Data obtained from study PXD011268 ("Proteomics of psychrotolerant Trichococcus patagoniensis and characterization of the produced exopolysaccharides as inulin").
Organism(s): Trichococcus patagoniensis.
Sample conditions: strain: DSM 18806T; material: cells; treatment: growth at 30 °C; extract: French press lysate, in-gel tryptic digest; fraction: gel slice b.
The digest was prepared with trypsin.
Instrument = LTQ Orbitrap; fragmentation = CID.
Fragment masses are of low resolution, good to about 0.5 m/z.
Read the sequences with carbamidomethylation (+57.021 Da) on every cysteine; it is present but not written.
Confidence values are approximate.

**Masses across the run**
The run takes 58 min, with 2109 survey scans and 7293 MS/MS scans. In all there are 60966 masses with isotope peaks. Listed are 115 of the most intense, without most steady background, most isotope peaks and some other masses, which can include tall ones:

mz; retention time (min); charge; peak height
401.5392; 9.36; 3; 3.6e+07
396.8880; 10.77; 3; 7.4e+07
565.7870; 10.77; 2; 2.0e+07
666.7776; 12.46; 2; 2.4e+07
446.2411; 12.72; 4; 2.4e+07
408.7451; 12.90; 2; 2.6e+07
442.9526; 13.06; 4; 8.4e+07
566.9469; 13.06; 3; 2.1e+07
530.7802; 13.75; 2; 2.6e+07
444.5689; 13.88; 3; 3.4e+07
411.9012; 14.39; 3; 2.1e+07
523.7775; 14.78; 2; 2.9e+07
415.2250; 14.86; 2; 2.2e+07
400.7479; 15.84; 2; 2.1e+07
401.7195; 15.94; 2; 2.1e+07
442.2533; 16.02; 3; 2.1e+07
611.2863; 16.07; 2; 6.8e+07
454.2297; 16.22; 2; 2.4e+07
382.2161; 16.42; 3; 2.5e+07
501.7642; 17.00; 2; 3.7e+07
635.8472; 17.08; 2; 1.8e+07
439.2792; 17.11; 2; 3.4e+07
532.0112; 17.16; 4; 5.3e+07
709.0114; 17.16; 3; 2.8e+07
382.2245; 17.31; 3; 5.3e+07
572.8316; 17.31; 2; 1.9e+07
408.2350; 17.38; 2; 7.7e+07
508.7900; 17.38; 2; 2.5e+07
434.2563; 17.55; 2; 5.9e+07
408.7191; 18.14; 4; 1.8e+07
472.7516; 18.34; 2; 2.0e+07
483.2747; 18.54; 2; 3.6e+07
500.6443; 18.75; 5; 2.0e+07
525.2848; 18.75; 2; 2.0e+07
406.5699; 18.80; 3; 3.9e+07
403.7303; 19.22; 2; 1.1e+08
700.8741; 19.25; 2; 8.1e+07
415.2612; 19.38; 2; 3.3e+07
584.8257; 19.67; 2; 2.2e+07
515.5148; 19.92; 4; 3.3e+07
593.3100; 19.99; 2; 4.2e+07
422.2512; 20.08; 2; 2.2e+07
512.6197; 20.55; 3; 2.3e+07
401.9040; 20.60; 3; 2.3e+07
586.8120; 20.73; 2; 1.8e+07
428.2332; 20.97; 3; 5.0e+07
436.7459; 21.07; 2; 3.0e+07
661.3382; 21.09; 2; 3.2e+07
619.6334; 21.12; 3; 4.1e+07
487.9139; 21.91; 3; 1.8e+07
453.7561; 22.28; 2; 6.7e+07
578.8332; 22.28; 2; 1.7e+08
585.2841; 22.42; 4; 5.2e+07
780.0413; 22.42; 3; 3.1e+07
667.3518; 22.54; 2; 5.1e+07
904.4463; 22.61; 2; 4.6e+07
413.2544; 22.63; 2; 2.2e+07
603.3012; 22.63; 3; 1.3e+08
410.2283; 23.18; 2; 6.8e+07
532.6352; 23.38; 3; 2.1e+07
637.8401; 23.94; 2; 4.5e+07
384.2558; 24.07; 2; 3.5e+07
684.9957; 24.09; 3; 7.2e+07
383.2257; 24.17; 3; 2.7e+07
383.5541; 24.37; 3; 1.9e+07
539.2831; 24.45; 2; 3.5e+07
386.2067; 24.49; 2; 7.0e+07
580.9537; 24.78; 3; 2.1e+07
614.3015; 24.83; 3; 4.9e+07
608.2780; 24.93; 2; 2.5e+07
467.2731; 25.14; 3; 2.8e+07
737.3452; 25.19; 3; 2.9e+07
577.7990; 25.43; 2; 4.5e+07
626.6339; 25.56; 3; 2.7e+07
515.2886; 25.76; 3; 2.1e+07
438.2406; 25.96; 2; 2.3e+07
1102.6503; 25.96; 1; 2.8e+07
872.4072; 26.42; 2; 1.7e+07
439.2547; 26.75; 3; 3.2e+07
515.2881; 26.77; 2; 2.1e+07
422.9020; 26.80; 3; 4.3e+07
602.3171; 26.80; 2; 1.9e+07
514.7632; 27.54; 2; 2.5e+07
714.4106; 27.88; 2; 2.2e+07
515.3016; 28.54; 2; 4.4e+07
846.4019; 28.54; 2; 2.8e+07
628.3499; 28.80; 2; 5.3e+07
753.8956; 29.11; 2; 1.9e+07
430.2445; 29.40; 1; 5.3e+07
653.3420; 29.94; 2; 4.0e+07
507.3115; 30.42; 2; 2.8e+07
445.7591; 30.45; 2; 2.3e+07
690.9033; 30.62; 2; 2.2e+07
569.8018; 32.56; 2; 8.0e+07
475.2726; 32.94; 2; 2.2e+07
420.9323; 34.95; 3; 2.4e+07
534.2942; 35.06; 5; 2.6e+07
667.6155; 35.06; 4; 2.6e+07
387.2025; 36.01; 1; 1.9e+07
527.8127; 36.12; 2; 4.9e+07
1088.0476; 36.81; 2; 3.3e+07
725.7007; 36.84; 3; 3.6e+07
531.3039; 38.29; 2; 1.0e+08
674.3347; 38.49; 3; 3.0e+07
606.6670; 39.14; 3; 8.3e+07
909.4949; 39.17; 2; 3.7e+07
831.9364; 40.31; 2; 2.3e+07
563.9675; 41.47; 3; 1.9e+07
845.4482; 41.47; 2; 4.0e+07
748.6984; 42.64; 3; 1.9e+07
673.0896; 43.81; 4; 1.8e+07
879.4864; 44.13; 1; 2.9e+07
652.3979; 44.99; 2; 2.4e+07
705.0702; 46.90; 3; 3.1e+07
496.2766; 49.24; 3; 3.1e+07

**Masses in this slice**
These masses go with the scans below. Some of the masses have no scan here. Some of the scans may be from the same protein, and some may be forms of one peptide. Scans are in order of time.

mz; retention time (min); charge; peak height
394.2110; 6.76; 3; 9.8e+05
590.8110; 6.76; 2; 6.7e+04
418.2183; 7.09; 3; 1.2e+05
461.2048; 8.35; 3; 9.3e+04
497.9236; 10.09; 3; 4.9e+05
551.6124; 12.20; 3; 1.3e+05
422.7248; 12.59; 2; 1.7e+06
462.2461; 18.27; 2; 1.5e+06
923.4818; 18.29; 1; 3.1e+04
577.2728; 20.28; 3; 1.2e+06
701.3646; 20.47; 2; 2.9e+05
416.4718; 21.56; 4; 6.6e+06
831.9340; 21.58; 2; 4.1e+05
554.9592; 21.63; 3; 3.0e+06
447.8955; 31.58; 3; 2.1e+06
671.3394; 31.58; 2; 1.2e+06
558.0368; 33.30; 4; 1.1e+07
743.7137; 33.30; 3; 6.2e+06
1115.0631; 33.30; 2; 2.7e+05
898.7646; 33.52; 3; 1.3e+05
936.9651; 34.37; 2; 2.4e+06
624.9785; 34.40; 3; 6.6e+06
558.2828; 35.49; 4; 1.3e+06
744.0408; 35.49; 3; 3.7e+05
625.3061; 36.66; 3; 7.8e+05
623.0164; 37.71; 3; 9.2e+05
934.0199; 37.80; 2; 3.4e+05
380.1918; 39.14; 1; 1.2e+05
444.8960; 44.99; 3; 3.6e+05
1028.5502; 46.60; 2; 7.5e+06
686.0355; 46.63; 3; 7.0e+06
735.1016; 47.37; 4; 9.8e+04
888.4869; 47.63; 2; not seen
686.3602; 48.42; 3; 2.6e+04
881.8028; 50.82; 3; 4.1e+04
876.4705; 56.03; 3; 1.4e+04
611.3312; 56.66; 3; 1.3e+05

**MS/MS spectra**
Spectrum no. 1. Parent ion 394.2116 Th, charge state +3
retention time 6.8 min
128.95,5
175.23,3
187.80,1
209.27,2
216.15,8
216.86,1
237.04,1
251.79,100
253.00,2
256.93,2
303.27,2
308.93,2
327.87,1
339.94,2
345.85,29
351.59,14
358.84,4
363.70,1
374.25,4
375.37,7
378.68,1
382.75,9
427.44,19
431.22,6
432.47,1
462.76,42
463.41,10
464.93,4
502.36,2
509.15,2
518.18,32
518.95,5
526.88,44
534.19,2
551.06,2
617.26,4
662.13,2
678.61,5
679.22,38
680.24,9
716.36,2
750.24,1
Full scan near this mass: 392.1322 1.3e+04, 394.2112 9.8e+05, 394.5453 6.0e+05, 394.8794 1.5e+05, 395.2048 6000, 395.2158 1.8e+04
Fragment matches:
374.25  y3
431.22  y4
216.15  y4²⁺
502.36  y5
251.79  y5²⁺
617.26  y6
716.36  y7
358.84  y7²⁺
427.44  y8²⁺
462.76  y9²⁺
526.88  y10²⁺
351.59  y10³⁺
128.95  b2
256.93  b3
679.22  b7
345.85  y10-H2O³⁺ or y10-NH3³⁺
680.24  b7 M+1
Shortlist:
* GAQAHVDAGAKR (confident, 99%)
Protein: Glyceraldehyde-3-phosphate dehydrogenase (C8U37_105161, A0A2T5IN64)

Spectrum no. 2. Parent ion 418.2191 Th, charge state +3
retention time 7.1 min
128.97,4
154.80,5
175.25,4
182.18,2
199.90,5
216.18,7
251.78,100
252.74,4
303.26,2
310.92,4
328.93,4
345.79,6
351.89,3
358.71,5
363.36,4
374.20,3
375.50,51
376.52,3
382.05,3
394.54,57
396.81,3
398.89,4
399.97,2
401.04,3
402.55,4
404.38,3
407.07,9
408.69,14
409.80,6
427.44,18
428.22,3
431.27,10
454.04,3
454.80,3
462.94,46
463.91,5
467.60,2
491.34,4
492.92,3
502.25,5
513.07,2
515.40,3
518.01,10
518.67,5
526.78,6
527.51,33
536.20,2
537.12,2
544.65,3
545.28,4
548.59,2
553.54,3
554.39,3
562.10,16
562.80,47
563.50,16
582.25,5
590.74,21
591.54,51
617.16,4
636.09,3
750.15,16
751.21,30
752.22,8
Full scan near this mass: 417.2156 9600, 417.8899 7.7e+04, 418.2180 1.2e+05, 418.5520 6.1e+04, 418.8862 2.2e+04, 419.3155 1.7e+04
Compared with scan 1, the neutral mass is about 72.02 Da heavier. The peaks in common include that scan's y3, y4, y5, y5²⁺, y6, y7²⁺, y8²⁺ and y9²⁺. Shifted by that mass, divided by the ion's charge: that scan's b7 to 751.21 (b8 here), y10²⁺ to 562.80 (y11²⁺ here), y10³⁺ to 375.50 (y11³⁺ here).
Fragment matches:
303.26  y2
374.20  y3
431.27  y4
502.25  y5
251.78  y5²⁺
617.16  y6
358.71  y7²⁺
427.44  y8²⁺
462.94  y9²⁺
527.51  y10²⁺
562.80  y11²⁺
375.50  y11³⁺
591.54  y12²⁺
394.54  y12³⁺
128.97  b2
751.21  b8
752.22  b8 M+1
Shortlist:
* AGAQ(+0.98)AHVDAGAKR (fairly confident, 95%)
Protein: Glyceraldehyde-3-phosphate dehydrogenase (C8U37_105161, A0A2T5IN64)

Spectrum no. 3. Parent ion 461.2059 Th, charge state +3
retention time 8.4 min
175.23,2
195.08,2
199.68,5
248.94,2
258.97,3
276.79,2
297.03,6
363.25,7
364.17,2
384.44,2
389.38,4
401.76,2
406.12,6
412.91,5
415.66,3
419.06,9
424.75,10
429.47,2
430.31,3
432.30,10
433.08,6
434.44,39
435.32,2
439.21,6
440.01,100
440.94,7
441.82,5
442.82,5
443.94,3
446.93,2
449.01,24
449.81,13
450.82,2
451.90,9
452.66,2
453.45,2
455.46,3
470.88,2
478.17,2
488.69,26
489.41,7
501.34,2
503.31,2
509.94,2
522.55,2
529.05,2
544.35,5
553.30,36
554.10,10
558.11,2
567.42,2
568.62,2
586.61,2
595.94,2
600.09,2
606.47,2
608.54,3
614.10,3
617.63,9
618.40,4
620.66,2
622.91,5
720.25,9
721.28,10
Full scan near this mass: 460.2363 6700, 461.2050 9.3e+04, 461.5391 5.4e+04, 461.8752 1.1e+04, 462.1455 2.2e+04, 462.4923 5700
Fragment matches:
363.25  y3
478.17  y4
432.30  y7²⁺
488.69  y8²⁺
553.30  y9²⁺
617.63  y10²⁺
406.12  b3
364.17  y3 M+1
Shortlist:
* M(+15.99)EEINRDDSTR (confident, 99%)
Protein: Peptidoglycan-N-acetylmuramate O-acetyltransferase (C8U37_10926, A0A2T5IKB0)

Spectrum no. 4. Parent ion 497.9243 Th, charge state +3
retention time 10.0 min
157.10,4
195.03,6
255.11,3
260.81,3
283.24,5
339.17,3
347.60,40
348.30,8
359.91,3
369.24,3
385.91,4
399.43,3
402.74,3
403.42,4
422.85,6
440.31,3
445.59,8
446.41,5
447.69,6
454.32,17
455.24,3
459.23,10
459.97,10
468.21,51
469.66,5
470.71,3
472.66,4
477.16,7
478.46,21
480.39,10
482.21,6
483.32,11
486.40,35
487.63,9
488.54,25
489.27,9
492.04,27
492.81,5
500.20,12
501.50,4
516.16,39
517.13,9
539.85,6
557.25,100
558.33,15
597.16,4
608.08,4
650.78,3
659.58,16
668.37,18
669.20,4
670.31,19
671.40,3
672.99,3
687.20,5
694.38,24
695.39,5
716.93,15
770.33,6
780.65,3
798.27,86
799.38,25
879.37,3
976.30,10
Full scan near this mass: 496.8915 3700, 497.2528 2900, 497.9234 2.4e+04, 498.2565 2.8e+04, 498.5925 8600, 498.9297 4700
Fragment matches:
500.20  y4
557.25  y5
694.38  y6
347.60  y6²⁺
879.37  y8
976.30  y9
668.37  y12²⁺
516.16  b4
670.31  b6
798.27  b7
468.21  b8²⁺
659.58  b12²⁺
157.10  y1-H2O
482.21  y4-H2O
483.32  y4-NH3
459.23  b8-H2O²⁺
488.54  y9²⁺ or b9-NH3²⁺
492.04  prec-H2O³⁺
517.13  b4 M+1
558.33  y5 M+1
671.40  b6 M+1
695.39  y6 M+1
799.38  b7 M+1
Shortlist:
* RPYVPGQHGPNNR (confident, 99%)
Protein: Small ribosomal subunit protein uS4 (rpsD, A0A2T5IR70)

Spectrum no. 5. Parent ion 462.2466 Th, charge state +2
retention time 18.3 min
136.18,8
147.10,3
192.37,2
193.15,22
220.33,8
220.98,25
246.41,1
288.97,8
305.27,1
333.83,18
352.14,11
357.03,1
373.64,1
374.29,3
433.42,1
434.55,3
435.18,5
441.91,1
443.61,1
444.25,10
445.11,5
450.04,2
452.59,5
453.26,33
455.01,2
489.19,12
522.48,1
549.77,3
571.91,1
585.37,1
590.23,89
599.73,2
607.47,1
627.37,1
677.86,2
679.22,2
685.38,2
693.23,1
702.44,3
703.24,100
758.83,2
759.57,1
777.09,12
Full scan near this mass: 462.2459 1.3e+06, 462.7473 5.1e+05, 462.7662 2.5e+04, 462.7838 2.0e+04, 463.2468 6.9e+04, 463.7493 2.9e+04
Fragment matches:
147.10  y1
374.29  y3
489.19  y4
590.23  y5
703.24  y6
352.14  y6²⁺
220.98  b2
333.83  b3
435.18  b4
777.09  b7
685.38  y6-H2O
193.15  a2
453.26  prec-H2O²⁺
136.18  Y immonium
Shortlist:
* GYITDQVK (confident, 99%)
Protein: FAD:protein FMN transferase (C8U37_11115, A0A2T5IJD5)

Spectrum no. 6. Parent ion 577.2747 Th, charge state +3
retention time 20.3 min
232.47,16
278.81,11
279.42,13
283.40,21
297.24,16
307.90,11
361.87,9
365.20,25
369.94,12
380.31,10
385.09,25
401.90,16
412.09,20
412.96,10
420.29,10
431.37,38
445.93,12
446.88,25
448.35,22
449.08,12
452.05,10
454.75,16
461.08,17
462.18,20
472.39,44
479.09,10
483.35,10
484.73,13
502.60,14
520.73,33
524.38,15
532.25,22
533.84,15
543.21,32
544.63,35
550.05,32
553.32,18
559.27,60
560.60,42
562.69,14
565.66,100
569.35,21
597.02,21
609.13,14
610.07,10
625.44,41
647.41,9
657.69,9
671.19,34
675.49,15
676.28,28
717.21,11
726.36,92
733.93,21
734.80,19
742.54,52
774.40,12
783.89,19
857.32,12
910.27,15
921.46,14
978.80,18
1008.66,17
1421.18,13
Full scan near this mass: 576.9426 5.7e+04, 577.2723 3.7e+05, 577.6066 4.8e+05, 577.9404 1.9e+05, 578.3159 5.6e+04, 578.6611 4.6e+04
Fragment matches:
532.25  y9²⁺
560.60  y10²⁺
625.44  y11²⁺
676.28  y12²⁺
726.36  y13²⁺
484.73  y13³⁺
380.31  b3
412.09  b7²⁺
543.21  b9²⁺
742.54  b13²⁺
533.84  b9-H2O²⁺
733.93  b13-H2O²⁺
Shortlist:
* YDTTQ(+0.98)GRFNGDVEVK (leaning, 80%)
* YDTTQGRFN(+0.98)GDVEVK (doubtful, 15%)
Positional isomers that this scan does not fully resolve.
Protein: Glyceraldehyde-3-phosphate dehydrogenase (C8U37_105161, A0A2T5IN64)

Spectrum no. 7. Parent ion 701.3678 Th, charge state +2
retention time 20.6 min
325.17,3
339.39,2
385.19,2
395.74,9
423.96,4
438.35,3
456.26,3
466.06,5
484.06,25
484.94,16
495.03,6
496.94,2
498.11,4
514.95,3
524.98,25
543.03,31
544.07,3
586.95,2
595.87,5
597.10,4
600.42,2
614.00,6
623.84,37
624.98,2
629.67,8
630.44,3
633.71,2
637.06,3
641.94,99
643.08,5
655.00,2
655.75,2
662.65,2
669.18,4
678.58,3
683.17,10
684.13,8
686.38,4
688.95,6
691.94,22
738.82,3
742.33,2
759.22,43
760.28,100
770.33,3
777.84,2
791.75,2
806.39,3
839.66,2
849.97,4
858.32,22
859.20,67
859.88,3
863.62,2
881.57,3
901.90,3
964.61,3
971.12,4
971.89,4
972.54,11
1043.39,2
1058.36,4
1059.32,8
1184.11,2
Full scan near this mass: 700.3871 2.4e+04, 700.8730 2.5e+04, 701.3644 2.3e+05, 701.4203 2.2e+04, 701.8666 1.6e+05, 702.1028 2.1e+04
Fragment matches:
760.28  y8
859.20  y9
972.54  y10
1059.32  y11
543.03  b6
641.94  b7
524.98  b6-H2O
691.94  prec-H2O²⁺
544.07  b6 M+1
643.08  b7 M+1
Shortlist:
* AAAESIVPN(+0.98)TTGAAK (tentative, 60%)
* another sequence or form (tentative, 40%)
Protein: Glyceraldehyde-3-phosphate dehydrogenase (C8U37_105161, A0A2T5IN64), if the peptide is right

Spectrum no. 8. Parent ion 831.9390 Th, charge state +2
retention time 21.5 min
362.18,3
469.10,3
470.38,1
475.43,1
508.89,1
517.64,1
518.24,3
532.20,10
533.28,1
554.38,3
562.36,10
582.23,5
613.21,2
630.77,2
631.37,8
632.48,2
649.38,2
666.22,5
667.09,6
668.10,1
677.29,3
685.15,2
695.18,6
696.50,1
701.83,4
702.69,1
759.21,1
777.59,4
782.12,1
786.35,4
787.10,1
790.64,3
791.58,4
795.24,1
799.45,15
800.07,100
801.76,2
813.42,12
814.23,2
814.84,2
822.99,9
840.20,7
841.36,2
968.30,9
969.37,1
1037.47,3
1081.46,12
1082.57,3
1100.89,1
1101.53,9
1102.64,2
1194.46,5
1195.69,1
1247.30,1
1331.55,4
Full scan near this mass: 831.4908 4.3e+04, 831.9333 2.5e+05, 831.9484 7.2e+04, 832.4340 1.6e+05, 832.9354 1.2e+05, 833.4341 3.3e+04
Fragment matches:
840.20  y7
968.30  y8
1081.46  y9
1194.46  y10
1331.55  y11
666.22  y11²⁺
701.83  y12²⁺
469.10  b4
582.23  b5
695.18  b6
1101.53  b9
532.20  y9-H2O²⁺
822.99  prec-H2O²⁺
841.36  y7 M+1
1082.57  y9 M+1
1102.64  b9 M+1
Shortlist:
* M(+15.99)LAHLLKYDTTQGR (confident, 99%)
Protein: Glyceraldehyde-3-phosphate dehydrogenase (C8U37_105161, A0A2T5IN64)

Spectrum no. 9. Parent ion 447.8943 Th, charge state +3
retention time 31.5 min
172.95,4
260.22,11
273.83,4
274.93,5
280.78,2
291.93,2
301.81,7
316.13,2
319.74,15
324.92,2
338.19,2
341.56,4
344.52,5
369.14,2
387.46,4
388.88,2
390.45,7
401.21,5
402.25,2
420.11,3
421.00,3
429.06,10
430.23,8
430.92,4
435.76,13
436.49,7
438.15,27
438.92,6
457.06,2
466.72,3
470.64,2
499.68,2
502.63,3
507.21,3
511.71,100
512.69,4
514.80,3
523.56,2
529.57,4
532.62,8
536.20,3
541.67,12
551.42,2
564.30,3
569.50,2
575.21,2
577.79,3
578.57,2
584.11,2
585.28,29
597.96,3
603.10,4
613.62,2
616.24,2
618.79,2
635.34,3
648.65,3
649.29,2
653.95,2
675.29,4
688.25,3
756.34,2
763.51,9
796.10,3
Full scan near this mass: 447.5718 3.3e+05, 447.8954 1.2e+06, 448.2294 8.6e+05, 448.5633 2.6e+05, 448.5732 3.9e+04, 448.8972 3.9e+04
Fragment matches:
260.22  y2
675.29  y6
338.19  y6²⁺
438.15  y8²⁺
511.71  y9²⁺
585.28  y10²⁺
172.95  b2
541.67  b10²⁺
532.62  b10-H2O²⁺
Shortlist:
* DGFFTVN(+0.98)GKDIK (fairly confident, 95%)
Protein: Glyceraldehyde-3-phosphate dehydrogenase (C8U37_105161, A0A2T5IN64)

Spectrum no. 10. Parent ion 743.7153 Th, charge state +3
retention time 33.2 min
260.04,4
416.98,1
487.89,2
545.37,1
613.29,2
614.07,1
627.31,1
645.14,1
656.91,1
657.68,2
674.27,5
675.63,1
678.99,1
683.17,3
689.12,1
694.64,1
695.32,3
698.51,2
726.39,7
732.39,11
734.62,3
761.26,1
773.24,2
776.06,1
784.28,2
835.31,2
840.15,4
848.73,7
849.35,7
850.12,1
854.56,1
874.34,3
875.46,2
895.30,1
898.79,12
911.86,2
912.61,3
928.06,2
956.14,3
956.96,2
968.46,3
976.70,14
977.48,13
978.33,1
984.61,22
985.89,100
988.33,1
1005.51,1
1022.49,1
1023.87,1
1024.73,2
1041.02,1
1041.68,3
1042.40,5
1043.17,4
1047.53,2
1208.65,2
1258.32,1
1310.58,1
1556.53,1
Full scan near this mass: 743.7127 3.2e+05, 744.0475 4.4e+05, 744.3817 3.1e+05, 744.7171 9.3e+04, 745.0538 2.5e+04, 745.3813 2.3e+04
Fragment matches:
260.04  y2
674.27  y6
874.34  y8
734.62  y13²⁺
784.28  y14²⁺
848.73  y15²⁺
898.79  y16²⁺
956.14  y17²⁺
984.61  y18²⁺
835.31  b15²⁺
985.89  b18²⁺
1042.40  b19²⁺
976.70  b18-H2O²⁺ or b18-NH3²⁺
875.46  y8 M+1
Shortlist:
* FNGDVEVKDGFFTVNGKDIK (confident, 99%)
Protein: Glyceraldehyde-3-phosphate dehydrogenase (C8U37_105161, A0A2T5IN64)

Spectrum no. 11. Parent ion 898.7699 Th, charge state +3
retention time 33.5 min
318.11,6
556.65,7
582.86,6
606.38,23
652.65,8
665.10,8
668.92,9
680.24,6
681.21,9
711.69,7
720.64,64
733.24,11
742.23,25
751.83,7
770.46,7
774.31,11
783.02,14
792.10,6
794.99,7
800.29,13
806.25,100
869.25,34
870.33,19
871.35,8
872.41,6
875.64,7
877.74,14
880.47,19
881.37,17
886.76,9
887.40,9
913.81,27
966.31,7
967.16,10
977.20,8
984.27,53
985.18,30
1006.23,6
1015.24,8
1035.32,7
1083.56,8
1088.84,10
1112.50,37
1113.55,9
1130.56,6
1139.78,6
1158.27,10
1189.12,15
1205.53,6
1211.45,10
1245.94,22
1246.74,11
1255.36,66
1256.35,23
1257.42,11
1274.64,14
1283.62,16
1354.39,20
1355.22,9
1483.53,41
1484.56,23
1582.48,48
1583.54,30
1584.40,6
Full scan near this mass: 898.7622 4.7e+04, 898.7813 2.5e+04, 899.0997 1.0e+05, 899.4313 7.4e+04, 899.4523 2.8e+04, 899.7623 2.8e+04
Fragment matches:
318.11  y3
665.10  y6
869.25  y8
984.27  y9
1112.50  y10
556.65  y10²⁺
1211.45  y11
606.38  y11²⁺
720.64  y13²⁺
806.25  y15²⁺
1158.27  y21²⁺
1255.36  b11
1354.39  b12
1483.53  b13
742.23  b13²⁺
1582.48  b14
913.81  b16²⁺
1015.24  b18²⁺
1088.84  b19²⁺
1189.12  b21²⁺
1245.94  b22²⁺
1274.64  b23²⁺
966.31  y9-H2O
733.24  b13-H2O²⁺
1130.56  b20-H2O²⁺
870.33  y8 M+1
985.18  y9 M+1
1113.55  y10 M+1
1256.35  b11 M+1
1355.22  b12 M+1
1484.56  b13 M+1
1583.54  b14 M+1
Shortlist:
* YDTTQGRFNGDVEVKDGFFTVNGK (confident, 99%)
Protein: Glyceraldehyde-3-phosphate dehydrogenase (C8U37_105161, A0A2T5IN64)

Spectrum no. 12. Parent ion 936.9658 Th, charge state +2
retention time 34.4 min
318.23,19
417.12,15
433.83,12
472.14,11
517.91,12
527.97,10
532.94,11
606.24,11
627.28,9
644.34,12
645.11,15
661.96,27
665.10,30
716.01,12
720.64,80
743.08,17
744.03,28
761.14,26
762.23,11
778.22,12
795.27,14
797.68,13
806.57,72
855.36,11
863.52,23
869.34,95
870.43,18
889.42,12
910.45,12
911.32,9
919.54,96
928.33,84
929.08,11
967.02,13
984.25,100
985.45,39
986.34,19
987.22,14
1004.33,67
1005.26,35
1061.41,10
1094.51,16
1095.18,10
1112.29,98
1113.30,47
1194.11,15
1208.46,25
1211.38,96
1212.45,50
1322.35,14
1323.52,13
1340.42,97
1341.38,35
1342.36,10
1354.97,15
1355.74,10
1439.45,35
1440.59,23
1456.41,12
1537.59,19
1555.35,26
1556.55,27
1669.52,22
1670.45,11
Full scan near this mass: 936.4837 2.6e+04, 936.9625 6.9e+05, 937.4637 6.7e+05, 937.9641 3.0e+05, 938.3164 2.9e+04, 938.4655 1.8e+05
Against scan 10, this peptide measures about 356.21 Da lighter. Shifted by that mass, divided by the ion's charge: that scan's y8 to 517.91 (y5 here), y14²⁺ to 606.24 (y11²⁺ here), y16²⁺ to 720.64 (y13²⁺ here), y18²⁺ to 806.57 (y15²⁺ here).
Fragment matches:
417.12  y4
517.91  y5
665.10  y6
869.34  y8
984.25  y9
1112.29  y10
1211.38  y11
606.24  y11²⁺
1340.42  y12
1439.45  y13
720.64  y13²⁺
806.57  y15²⁺
433.83  b4
532.94  b5
661.96  b6
761.14  b7
889.42  b8
1004.33  b9
1061.41  b10
1208.46  b11
1456.41  b13
1555.35  b14
1669.52  b15
1322.35  y12-H2O
645.11  b6-NH3
743.08  b7-H2O
744.03  b7-NH3
778.22  b14²⁺ or y14²⁺
863.52  y16²⁺ or b16²⁺
1537.59  b14-H2O or y14-NH3
762.23  b7 M+1
870.43  y8 M+1
985.45  y9 M+1
1005.26  b9 M+1
1113.30  y10 M+1
1212.45  y11 M+1
1323.52  y12-H2O M+1
1341.38  y12 M+1
1440.59  y13 M+1
1670.45  b15 M+1
Shortlist:
* FNGDVEVKDGFFTVNGK (confident, 99%)
Protein: Glyceraldehyde-3-phosphate dehydrogenase (C8U37_105161, A0A2T5IN64)

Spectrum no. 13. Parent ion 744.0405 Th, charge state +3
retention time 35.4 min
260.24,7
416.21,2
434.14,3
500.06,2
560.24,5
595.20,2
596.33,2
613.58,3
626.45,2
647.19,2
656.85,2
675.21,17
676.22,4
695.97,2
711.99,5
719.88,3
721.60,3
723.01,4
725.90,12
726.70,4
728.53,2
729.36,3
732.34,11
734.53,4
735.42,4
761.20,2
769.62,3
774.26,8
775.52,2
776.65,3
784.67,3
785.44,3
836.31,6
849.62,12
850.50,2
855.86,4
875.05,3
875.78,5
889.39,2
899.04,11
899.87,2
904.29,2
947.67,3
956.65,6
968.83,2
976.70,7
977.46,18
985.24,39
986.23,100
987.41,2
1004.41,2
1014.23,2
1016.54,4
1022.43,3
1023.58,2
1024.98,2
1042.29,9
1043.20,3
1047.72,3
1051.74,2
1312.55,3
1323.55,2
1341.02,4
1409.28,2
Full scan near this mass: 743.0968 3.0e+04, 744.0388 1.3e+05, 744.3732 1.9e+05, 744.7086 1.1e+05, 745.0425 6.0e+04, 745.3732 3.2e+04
Relative to scan 10, the neutral mass is about 0.98 Da heavier. The peaks in common include scan 10's b18²⁺, y2 and y16²⁺.
Fragment matches:
260.24  y2
560.24  y5
675.21  y6
774.26  y7
1022.43  y9
849.62  y15²⁺
899.04  y16²⁺
956.65  y17²⁺
985.24  y18²⁺
434.14  b4
761.20  b7
889.39  b8
1004.41  b9
986.23  b18²⁺
1042.29  y19²⁺ or b19²⁺
676.22  y6 M+1
1023.58  y9 M+1
Shortlist:
* FNGDVEVKDGFFTVN(+0.98)GKDIK (confident, 98%)
Protein: Glyceraldehyde-3-phosphate dehydrogenase (C8U37_105161, A0A2T5IN64)

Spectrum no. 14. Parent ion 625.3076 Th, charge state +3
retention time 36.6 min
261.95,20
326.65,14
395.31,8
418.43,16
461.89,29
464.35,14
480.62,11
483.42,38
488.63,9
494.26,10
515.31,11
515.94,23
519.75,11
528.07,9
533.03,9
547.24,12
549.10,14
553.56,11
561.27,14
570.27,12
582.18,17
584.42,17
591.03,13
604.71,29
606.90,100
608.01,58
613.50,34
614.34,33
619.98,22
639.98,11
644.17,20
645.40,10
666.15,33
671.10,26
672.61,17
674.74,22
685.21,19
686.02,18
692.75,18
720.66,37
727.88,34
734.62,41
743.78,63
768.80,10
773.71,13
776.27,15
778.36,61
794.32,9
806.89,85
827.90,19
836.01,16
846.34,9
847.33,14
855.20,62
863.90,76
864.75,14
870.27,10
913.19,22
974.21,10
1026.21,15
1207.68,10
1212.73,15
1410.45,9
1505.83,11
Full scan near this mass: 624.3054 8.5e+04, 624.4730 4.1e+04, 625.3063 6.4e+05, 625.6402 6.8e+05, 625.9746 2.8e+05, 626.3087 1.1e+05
Compared with scan 13, the neutral mass is about 356.20 Da lighter. Shifted by that mass, divided by the ion's charge: scan 13's y7 to 418.43 (y4 here), y9 to 666.15 (y6 here), y16²⁺ to 720.66 (y13²⁺ here), y18²⁺ to 806.89 (y15²⁺ here).
Fragment matches:
418.43  y4
666.15  y6
870.27  y8
1212.73  y11
606.90  y11²⁺
720.66  y13²⁺
806.89  y15²⁺
863.90  y16²⁺
261.95  b2
604.71  b11²⁺
836.01  b15²⁺
515.31  b5-H2O
644.17  b6-H2O
778.36  y14²⁺ or b14²⁺
Shortlist:
* FNGDVEVKDGFFTVN(+0.98)GK (fairly confident, 95%)
Protein: Glyceraldehyde-3-phosphate dehydrogenase (C8U37_105161, A0A2T5IN64)

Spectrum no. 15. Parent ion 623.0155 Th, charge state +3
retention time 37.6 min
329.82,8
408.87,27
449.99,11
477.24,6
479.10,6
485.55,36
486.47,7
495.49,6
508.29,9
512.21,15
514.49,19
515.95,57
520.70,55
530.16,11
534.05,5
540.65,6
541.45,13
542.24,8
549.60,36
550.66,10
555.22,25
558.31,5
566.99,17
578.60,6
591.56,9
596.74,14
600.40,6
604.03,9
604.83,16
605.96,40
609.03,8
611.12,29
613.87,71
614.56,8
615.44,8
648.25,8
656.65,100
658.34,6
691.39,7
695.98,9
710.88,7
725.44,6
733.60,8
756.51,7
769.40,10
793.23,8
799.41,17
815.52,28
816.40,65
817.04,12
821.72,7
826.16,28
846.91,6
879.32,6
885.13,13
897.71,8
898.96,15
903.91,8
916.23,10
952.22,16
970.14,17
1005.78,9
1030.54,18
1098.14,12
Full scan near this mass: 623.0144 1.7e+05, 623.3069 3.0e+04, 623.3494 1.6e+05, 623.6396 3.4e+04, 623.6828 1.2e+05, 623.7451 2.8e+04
Fragment matches:
555.22  y5
769.40  y7
826.16  y8
898.96  b8
970.14  b9
485.55  b9²⁺
1098.14  b11
549.60  b11²⁺
605.96  b12²⁺
656.65  b13²⁺
733.60  b15²⁺
846.91  b17²⁺
879.32  y9-H2O
952.22  b9-H2O
512.21  b10-H2O²⁺
540.65  b11-H2O²⁺
Shortlist:
* QLTDEQLAAAGITPGLIR (fairly confident, 90%)
Protein: O-acetylhomoserine (Thiol)-lyase (C8U37_101176, A0A2T5IR78)

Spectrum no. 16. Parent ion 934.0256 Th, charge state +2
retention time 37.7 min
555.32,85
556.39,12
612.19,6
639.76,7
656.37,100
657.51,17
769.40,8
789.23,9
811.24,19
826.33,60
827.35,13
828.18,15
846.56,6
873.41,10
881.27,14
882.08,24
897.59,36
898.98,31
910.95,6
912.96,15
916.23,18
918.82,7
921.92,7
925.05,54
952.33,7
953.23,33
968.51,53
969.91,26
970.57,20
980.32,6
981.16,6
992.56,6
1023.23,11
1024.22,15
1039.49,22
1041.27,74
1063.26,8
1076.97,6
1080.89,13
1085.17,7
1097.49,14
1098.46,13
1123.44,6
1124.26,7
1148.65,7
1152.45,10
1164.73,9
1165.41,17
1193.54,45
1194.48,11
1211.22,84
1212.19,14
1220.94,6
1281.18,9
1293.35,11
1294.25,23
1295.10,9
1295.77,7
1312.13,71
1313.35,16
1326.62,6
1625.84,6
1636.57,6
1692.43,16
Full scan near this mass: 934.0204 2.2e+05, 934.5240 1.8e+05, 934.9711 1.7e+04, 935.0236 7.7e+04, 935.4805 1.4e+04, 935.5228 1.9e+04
Same neutral mass as scan 15, at another charge and at about the same time. The peaks in common include that scan's b9, y5, y7 and y8.
Fragment matches:
555.32  y5
656.37  y6
769.40  y7
826.33  y8
897.59  y9
968.51  y10
1039.49  y11
1152.45  y12
1625.84  y16
828.18  b7
970.57  b9
1041.27  b10
811.24  b7-NH3
881.27  b8-H2O
952.33  b9-H2O
953.23  b9-NH3
1023.23  b10-H2O
1024.22  b10-NH3
1193.54  b12-H2O
925.05  prec-H2O²⁺
556.39  y5 M+1
657.51  y6 M+1
827.35  y8 M+1
Shortlist:
* QLTDEQLAAAGITPGLIR (confident, 99%)
Protein: O-acetylhomoserine (Thiol)-lyase (C8U37_101176, A0A2T5IR78)

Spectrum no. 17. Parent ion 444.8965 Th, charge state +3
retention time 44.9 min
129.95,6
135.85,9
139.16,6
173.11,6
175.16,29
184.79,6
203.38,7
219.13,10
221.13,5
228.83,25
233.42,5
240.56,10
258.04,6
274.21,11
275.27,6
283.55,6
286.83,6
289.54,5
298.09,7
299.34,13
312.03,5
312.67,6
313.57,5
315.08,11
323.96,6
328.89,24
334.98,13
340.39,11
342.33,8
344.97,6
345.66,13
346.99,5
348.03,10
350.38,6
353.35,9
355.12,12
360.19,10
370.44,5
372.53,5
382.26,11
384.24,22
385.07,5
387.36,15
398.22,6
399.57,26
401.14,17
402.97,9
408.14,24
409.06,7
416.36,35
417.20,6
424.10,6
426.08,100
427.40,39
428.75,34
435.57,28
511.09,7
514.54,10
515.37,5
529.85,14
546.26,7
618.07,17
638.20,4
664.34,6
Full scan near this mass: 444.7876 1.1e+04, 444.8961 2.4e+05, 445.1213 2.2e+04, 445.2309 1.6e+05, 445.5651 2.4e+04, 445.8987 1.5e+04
Fragment matches: none
Shortlist: no peptide assigned

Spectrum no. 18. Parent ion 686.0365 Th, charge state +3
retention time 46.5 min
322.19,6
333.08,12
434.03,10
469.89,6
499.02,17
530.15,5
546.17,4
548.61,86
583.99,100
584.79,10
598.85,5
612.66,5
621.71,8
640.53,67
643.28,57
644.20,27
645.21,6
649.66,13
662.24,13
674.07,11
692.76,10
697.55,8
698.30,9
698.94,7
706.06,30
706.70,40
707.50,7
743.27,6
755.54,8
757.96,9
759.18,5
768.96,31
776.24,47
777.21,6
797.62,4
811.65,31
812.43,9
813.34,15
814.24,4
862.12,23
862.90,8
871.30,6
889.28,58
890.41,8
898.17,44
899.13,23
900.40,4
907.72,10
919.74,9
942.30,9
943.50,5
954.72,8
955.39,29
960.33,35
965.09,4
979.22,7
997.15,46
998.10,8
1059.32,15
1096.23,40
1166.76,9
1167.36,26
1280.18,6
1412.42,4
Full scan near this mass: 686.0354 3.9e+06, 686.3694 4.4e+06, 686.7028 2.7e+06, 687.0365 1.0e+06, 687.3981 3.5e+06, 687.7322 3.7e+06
Fragment matches:
333.08  y3
434.03  y4
662.24  y6
776.24  y7
889.28  y8
960.33  y9
1059.32  y10
907.72  y17²⁺
469.89  b4
768.96  b7
898.17  b8
997.15  b9
499.02  b9²⁺
1096.23  b10
548.61  b10²⁺
1167.36  b11
583.99  b11²⁺
640.53  b12²⁺
698.30  b13²⁺
811.65  b15²⁺
862.12  b16²⁺
919.74  b17²⁺
955.39  b18²⁺
871.30  y8-H2O
942.30  y9-H2O
979.22  b9-H2O
777.21  y7 M+1
890.41  y8 M+1
899.13  b8 M+1
943.50  y9-H2O M+1
998.10  b9 M+1
Shortlist:
* IQEVEGIEVVAINDLTDAK (confident, 99%)
Protein: Glyceraldehyde-3-phosphate dehydrogenase (C8U37_105161, A0A2T5IN64)

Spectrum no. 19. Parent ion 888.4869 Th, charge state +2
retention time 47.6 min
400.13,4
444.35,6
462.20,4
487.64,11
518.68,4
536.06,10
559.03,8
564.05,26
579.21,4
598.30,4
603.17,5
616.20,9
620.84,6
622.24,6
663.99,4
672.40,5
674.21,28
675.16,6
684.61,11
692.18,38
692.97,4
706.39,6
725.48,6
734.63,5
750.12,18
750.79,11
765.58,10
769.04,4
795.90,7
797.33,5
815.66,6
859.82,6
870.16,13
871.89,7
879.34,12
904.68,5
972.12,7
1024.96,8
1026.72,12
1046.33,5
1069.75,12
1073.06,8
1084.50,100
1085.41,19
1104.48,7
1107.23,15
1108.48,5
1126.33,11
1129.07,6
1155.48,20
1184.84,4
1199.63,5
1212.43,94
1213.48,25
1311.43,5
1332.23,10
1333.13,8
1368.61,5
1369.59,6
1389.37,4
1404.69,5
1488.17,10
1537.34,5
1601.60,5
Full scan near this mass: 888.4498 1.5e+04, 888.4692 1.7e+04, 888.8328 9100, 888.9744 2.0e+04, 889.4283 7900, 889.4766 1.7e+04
Fragment matches:
559.03  y5
1084.50  y10
1155.48  y11
1212.43  y12
1311.43  y13
1368.61  y14
684.61  y14²⁺
750.12  y15²⁺
564.05  b5
692.18  b7
1104.48  b11
1389.37  b14
1601.60  b16
603.17  b6-H2O
674.21  b7-H2O
536.06  a5
879.34  prec-H2O²⁺
675.16  b7-H2O M+1
1085.41  y10 M+1
1213.48  y12 M+1
Shortlist:
* YLMGVGAPDSLIDGVIR (fairly confident, 90%)
Protein: Queuine tRNA-ribosyltransferase (tgt, A0A2T5I7Z8)

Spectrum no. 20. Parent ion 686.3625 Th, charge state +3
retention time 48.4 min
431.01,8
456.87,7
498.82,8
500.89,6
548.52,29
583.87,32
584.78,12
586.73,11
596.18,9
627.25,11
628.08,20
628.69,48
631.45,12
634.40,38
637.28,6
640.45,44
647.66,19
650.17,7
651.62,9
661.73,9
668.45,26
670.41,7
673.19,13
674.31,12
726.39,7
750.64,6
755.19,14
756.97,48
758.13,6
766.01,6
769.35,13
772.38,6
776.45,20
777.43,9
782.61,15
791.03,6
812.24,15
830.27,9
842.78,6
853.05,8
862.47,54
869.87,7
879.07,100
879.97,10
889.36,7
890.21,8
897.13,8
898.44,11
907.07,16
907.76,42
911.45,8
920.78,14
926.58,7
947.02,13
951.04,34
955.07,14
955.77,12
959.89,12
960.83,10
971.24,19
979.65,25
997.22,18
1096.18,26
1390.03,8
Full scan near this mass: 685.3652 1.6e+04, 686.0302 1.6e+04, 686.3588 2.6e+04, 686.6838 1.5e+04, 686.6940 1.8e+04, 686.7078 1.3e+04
Fragment matches:
889.36  y8
907.76  y17²⁺
769.35  b7
997.22  b9
1096.18  b10
548.52  b10²⁺
583.87  b11²⁺
640.45  b12²⁺
755.19  b14²⁺
812.24  b15²⁺
862.47  b16²⁺
955.77  b18²⁺
628.08  a6
Shortlist:
* IQEVEGIEVVAINDLTDAK as its M+1 isotope (leaning, 70%)
* another sequence or form (doubtful, 30%)
Protein: Glyceraldehyde-3-phosphate dehydrogenase (C8U37_105161, A0A2T5IN64), if the peptide is right

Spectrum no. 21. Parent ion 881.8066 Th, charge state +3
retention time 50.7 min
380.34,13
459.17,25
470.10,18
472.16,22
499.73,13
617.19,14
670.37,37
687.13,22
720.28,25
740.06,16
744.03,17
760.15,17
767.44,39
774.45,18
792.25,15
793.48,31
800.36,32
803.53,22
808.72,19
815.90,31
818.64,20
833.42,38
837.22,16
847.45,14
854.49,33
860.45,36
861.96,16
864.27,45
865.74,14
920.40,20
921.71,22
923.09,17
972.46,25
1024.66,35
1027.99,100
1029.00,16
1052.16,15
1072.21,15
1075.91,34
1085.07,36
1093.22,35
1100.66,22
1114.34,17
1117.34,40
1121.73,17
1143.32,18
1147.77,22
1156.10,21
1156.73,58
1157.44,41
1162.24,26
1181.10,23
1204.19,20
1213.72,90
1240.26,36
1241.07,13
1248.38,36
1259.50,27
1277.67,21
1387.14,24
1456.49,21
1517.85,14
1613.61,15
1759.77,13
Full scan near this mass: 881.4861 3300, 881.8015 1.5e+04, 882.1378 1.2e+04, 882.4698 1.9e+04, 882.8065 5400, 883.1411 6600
Fragment matches:
459.17  y5
687.13  y7
800.36  y8
1117.34  y11
808.72  y16²⁺
972.46  y19²⁺
792.25  b16²⁺
865.74  b17²⁺
1093.22  b21²⁺
1121.73  b22²⁺
1157.44  b23²⁺
1213.72  b24²⁺
1240.26  b25-H2O²⁺
Shortlist:
* VVLDDSAQTVQLADAGM(+15.99)LLDLGAIAK (fairly confident, 90%)
Protein: FAD:protein FMN transferase (C8U37_11115, A0A2T5IJD5)

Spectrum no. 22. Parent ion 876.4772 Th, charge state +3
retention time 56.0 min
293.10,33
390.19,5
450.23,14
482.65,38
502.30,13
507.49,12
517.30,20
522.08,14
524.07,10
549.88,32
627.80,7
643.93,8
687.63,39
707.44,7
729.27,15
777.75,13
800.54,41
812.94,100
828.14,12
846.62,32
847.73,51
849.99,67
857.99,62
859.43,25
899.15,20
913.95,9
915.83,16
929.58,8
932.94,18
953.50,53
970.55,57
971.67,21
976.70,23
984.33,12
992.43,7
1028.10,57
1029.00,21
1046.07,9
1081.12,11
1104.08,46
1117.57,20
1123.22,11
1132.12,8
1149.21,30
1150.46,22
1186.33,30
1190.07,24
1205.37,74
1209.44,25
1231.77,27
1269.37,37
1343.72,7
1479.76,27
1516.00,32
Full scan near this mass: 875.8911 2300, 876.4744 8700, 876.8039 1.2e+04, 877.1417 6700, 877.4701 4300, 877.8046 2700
Relative to scan 21, this peptide measures about 15.99 Da lighter. Moved by the same mass, divided by the ion's charge: scan 21's b17²⁺ to 857.99, b23²⁺ to 1149.21, b24²⁺ to 1205.37.
Fragment matches:
849.99  y17²⁺
828.14  b8
929.58  b9
1269.37  b12
857.99  b17²⁺
1149.21  b23²⁺
1205.37  b24²⁺
524.07  b5-H2O
800.54  y16²⁺ or y8
Shortlist:
* VVLDDSAQTVQLADAGMLLDLGAIAK (fairly confident, 90%)
Protein: FAD:protein FMN transferase (C8U37_11115, A0A2T5IJD5)

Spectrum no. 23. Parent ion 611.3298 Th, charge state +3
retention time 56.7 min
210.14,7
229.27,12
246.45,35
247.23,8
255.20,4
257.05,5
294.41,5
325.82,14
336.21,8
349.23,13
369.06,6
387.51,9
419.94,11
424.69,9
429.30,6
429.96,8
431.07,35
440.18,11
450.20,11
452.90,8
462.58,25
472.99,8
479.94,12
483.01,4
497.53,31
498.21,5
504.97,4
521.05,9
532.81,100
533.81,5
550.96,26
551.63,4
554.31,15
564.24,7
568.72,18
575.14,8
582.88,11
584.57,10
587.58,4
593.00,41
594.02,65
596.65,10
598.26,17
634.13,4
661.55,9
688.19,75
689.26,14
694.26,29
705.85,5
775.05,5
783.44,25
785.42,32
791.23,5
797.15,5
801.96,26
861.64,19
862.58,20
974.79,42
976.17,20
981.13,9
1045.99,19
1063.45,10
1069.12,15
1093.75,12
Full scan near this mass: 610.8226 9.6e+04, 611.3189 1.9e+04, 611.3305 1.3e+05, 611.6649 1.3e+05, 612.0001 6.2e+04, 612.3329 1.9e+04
Fragment matches: none
Shortlist: unknown

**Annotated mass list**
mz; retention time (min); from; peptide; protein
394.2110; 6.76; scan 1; GAQAHVDAGAKR; Glyceraldehyde-3-phosphate dehydrogenase (A0A2T5IN64)
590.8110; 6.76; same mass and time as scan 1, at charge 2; GAQAHVDAGAKR; Glyceraldehyde-3-phosphate dehydrogenase (A0A2T5IN64)
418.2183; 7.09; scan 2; AGAQ(+0.98)AHVDAGAKR; Glyceraldehyde-3-phosphate dehydrogenase (A0A2T5IN64)
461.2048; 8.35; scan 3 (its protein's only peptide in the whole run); M(+15.99)EEINRDDSTR; Peptidoglycan-N-acetylmuramate O-acetyltransferase (A0A2T5IKB0) (rests on one peptide)
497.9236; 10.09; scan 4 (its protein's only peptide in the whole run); RPYVPGQHGPNNR; rpsD (rests on one peptide)
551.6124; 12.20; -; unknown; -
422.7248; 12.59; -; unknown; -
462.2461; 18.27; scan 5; GYITDQVK; FAD:protein FMN transferase (A0A2T5IJD5)
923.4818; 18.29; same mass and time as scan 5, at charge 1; GYITDQVK; FAD:protein FMN transferase (A0A2T5IJD5)
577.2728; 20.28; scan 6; YDTTQ(+0.98)GRFNGDVEVK (site uncertain); Glyceraldehyde-3-phosphate dehydrogenase (A0A2T5IN64)
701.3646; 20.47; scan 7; AAAESIVPN(+0.98)TTGAAK (uncertain); Glyceraldehyde-3-phosphate dehydrogenase (A0A2T5IN64), if the peptide is right
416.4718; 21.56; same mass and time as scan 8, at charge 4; M(+15.99)LAHLLKYDTTQGR; Glyceraldehyde-3-phosphate dehydrogenase (A0A2T5IN64)
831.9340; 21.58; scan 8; M(+15.99)LAHLLKYDTTQGR; Glyceraldehyde-3-phosphate dehydrogenase (A0A2T5IN64)
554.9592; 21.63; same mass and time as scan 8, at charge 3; M(+15.99)LAHLLKYDTTQGR; Glyceraldehyde-3-phosphate dehydrogenase (A0A2T5IN64)
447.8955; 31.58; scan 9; DGFFTVN(+0.98)GKDIK; Glyceraldehyde-3-phosphate dehydrogenase (A0A2T5IN64)
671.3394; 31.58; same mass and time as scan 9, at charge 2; DGFFTVN(+0.98)GKDIK; Glyceraldehyde-3-phosphate dehydrogenase (A0A2T5IN64)
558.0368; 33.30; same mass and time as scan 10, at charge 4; FNGDVEVKDGFFTVNGKDIK; Glyceraldehyde-3-phosphate dehydrogenase (A0A2T5IN64)
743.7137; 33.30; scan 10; FNGDVEVKDGFFTVNGKDIK; Glyceraldehyde-3-phosphate dehydrogenase (A0A2T5IN64)
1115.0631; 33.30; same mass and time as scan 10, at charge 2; FNGDVEVKDGFFTVNGKDIK; Glyceraldehyde-3-phosphate dehydrogenase (A0A2T5IN64)
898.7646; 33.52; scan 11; YDTTQGRFNGDVEVKDGFFTVNGK; Glyceraldehyde-3-phosphate dehydrogenase (A0A2T5IN64)
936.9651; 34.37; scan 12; FNGDVEVKDGFFTVNGK; Glyceraldehyde-3-phosphate dehydrogenase (A0A2T5IN64)
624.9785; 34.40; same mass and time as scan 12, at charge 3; FNGDVEVKDGFFTVNGK; Glyceraldehyde-3-phosphate dehydrogenase (A0A2T5IN64)
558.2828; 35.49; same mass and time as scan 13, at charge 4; FNGDVEVKDGFFTVN(+0.98)GKDIK; Glyceraldehyde-3-phosphate dehydrogenase (A0A2T5IN64)
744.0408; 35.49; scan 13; FNGDVEVKDGFFTVN(+0.98)GKDIK; Glyceraldehyde-3-phosphate dehydrogenase (A0A2T5IN64)
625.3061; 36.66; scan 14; FNGDVEVKDGFFTVN(+0.98)GK; Glyceraldehyde-3-phosphate dehydrogenase (A0A2T5IN64)
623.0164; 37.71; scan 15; QLTDEQLAAAGITPGLIR; O-acetylhomoserine (Thiol)-lyase (A0A2T5IR78)
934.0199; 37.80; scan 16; QLTDEQLAAAGITPGLIR; O-acetylhomoserine (Thiol)-lyase (A0A2T5IR78)
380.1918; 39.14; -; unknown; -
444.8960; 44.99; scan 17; unknown; -
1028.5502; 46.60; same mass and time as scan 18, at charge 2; IQEVEGIEVVAINDLTDAK; Glyceraldehyde-3-phosphate dehydrogenase (A0A2T5IN64)
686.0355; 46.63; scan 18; IQEVEGIEVVAINDLTDAK; Glyceraldehyde-3-phosphate dehydrogenase (A0A2T5IN64)
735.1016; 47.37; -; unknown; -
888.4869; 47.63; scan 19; YLMGVGAPDSLIDGVIR; tgt
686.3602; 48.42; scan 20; IQEVEGIEVVAINDLTDAK as its M+1 isotope (uncertain); Glyceraldehyde-3-phosphate dehydrogenase (A0A2T5IN64), if the peptide is right
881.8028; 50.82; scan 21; VVLDDSAQTVQLADAGM(+15.99)LLDLGAIAK; FAD:protein FMN transferase (A0A2T5IJD5)
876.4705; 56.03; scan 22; VVLDDSAQTVQLADAGMLLDLGAIAK; FAD:protein FMN transferase (A0A2T5IJD5)
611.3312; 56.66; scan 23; unknown; -

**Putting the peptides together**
- Scans 1, 2, 6, 8, 9, 10, 11, 12, 13, 14 and 18: 9 peptides of Glyceraldehyde-3-phosphate dehydrogenase (C8U37_105161, A0A2T5IN64). These scans cover residues 21-73 and 104-116 of its 333 residues. Scans 7 and 20 may belong here too.
- Scans 5, 21 and 22: 2 peptides of FAD:protein FMN transferase (C8U37_11115, A0A2T5IJD5). These scans cover residues 156-189 of its 351 residues.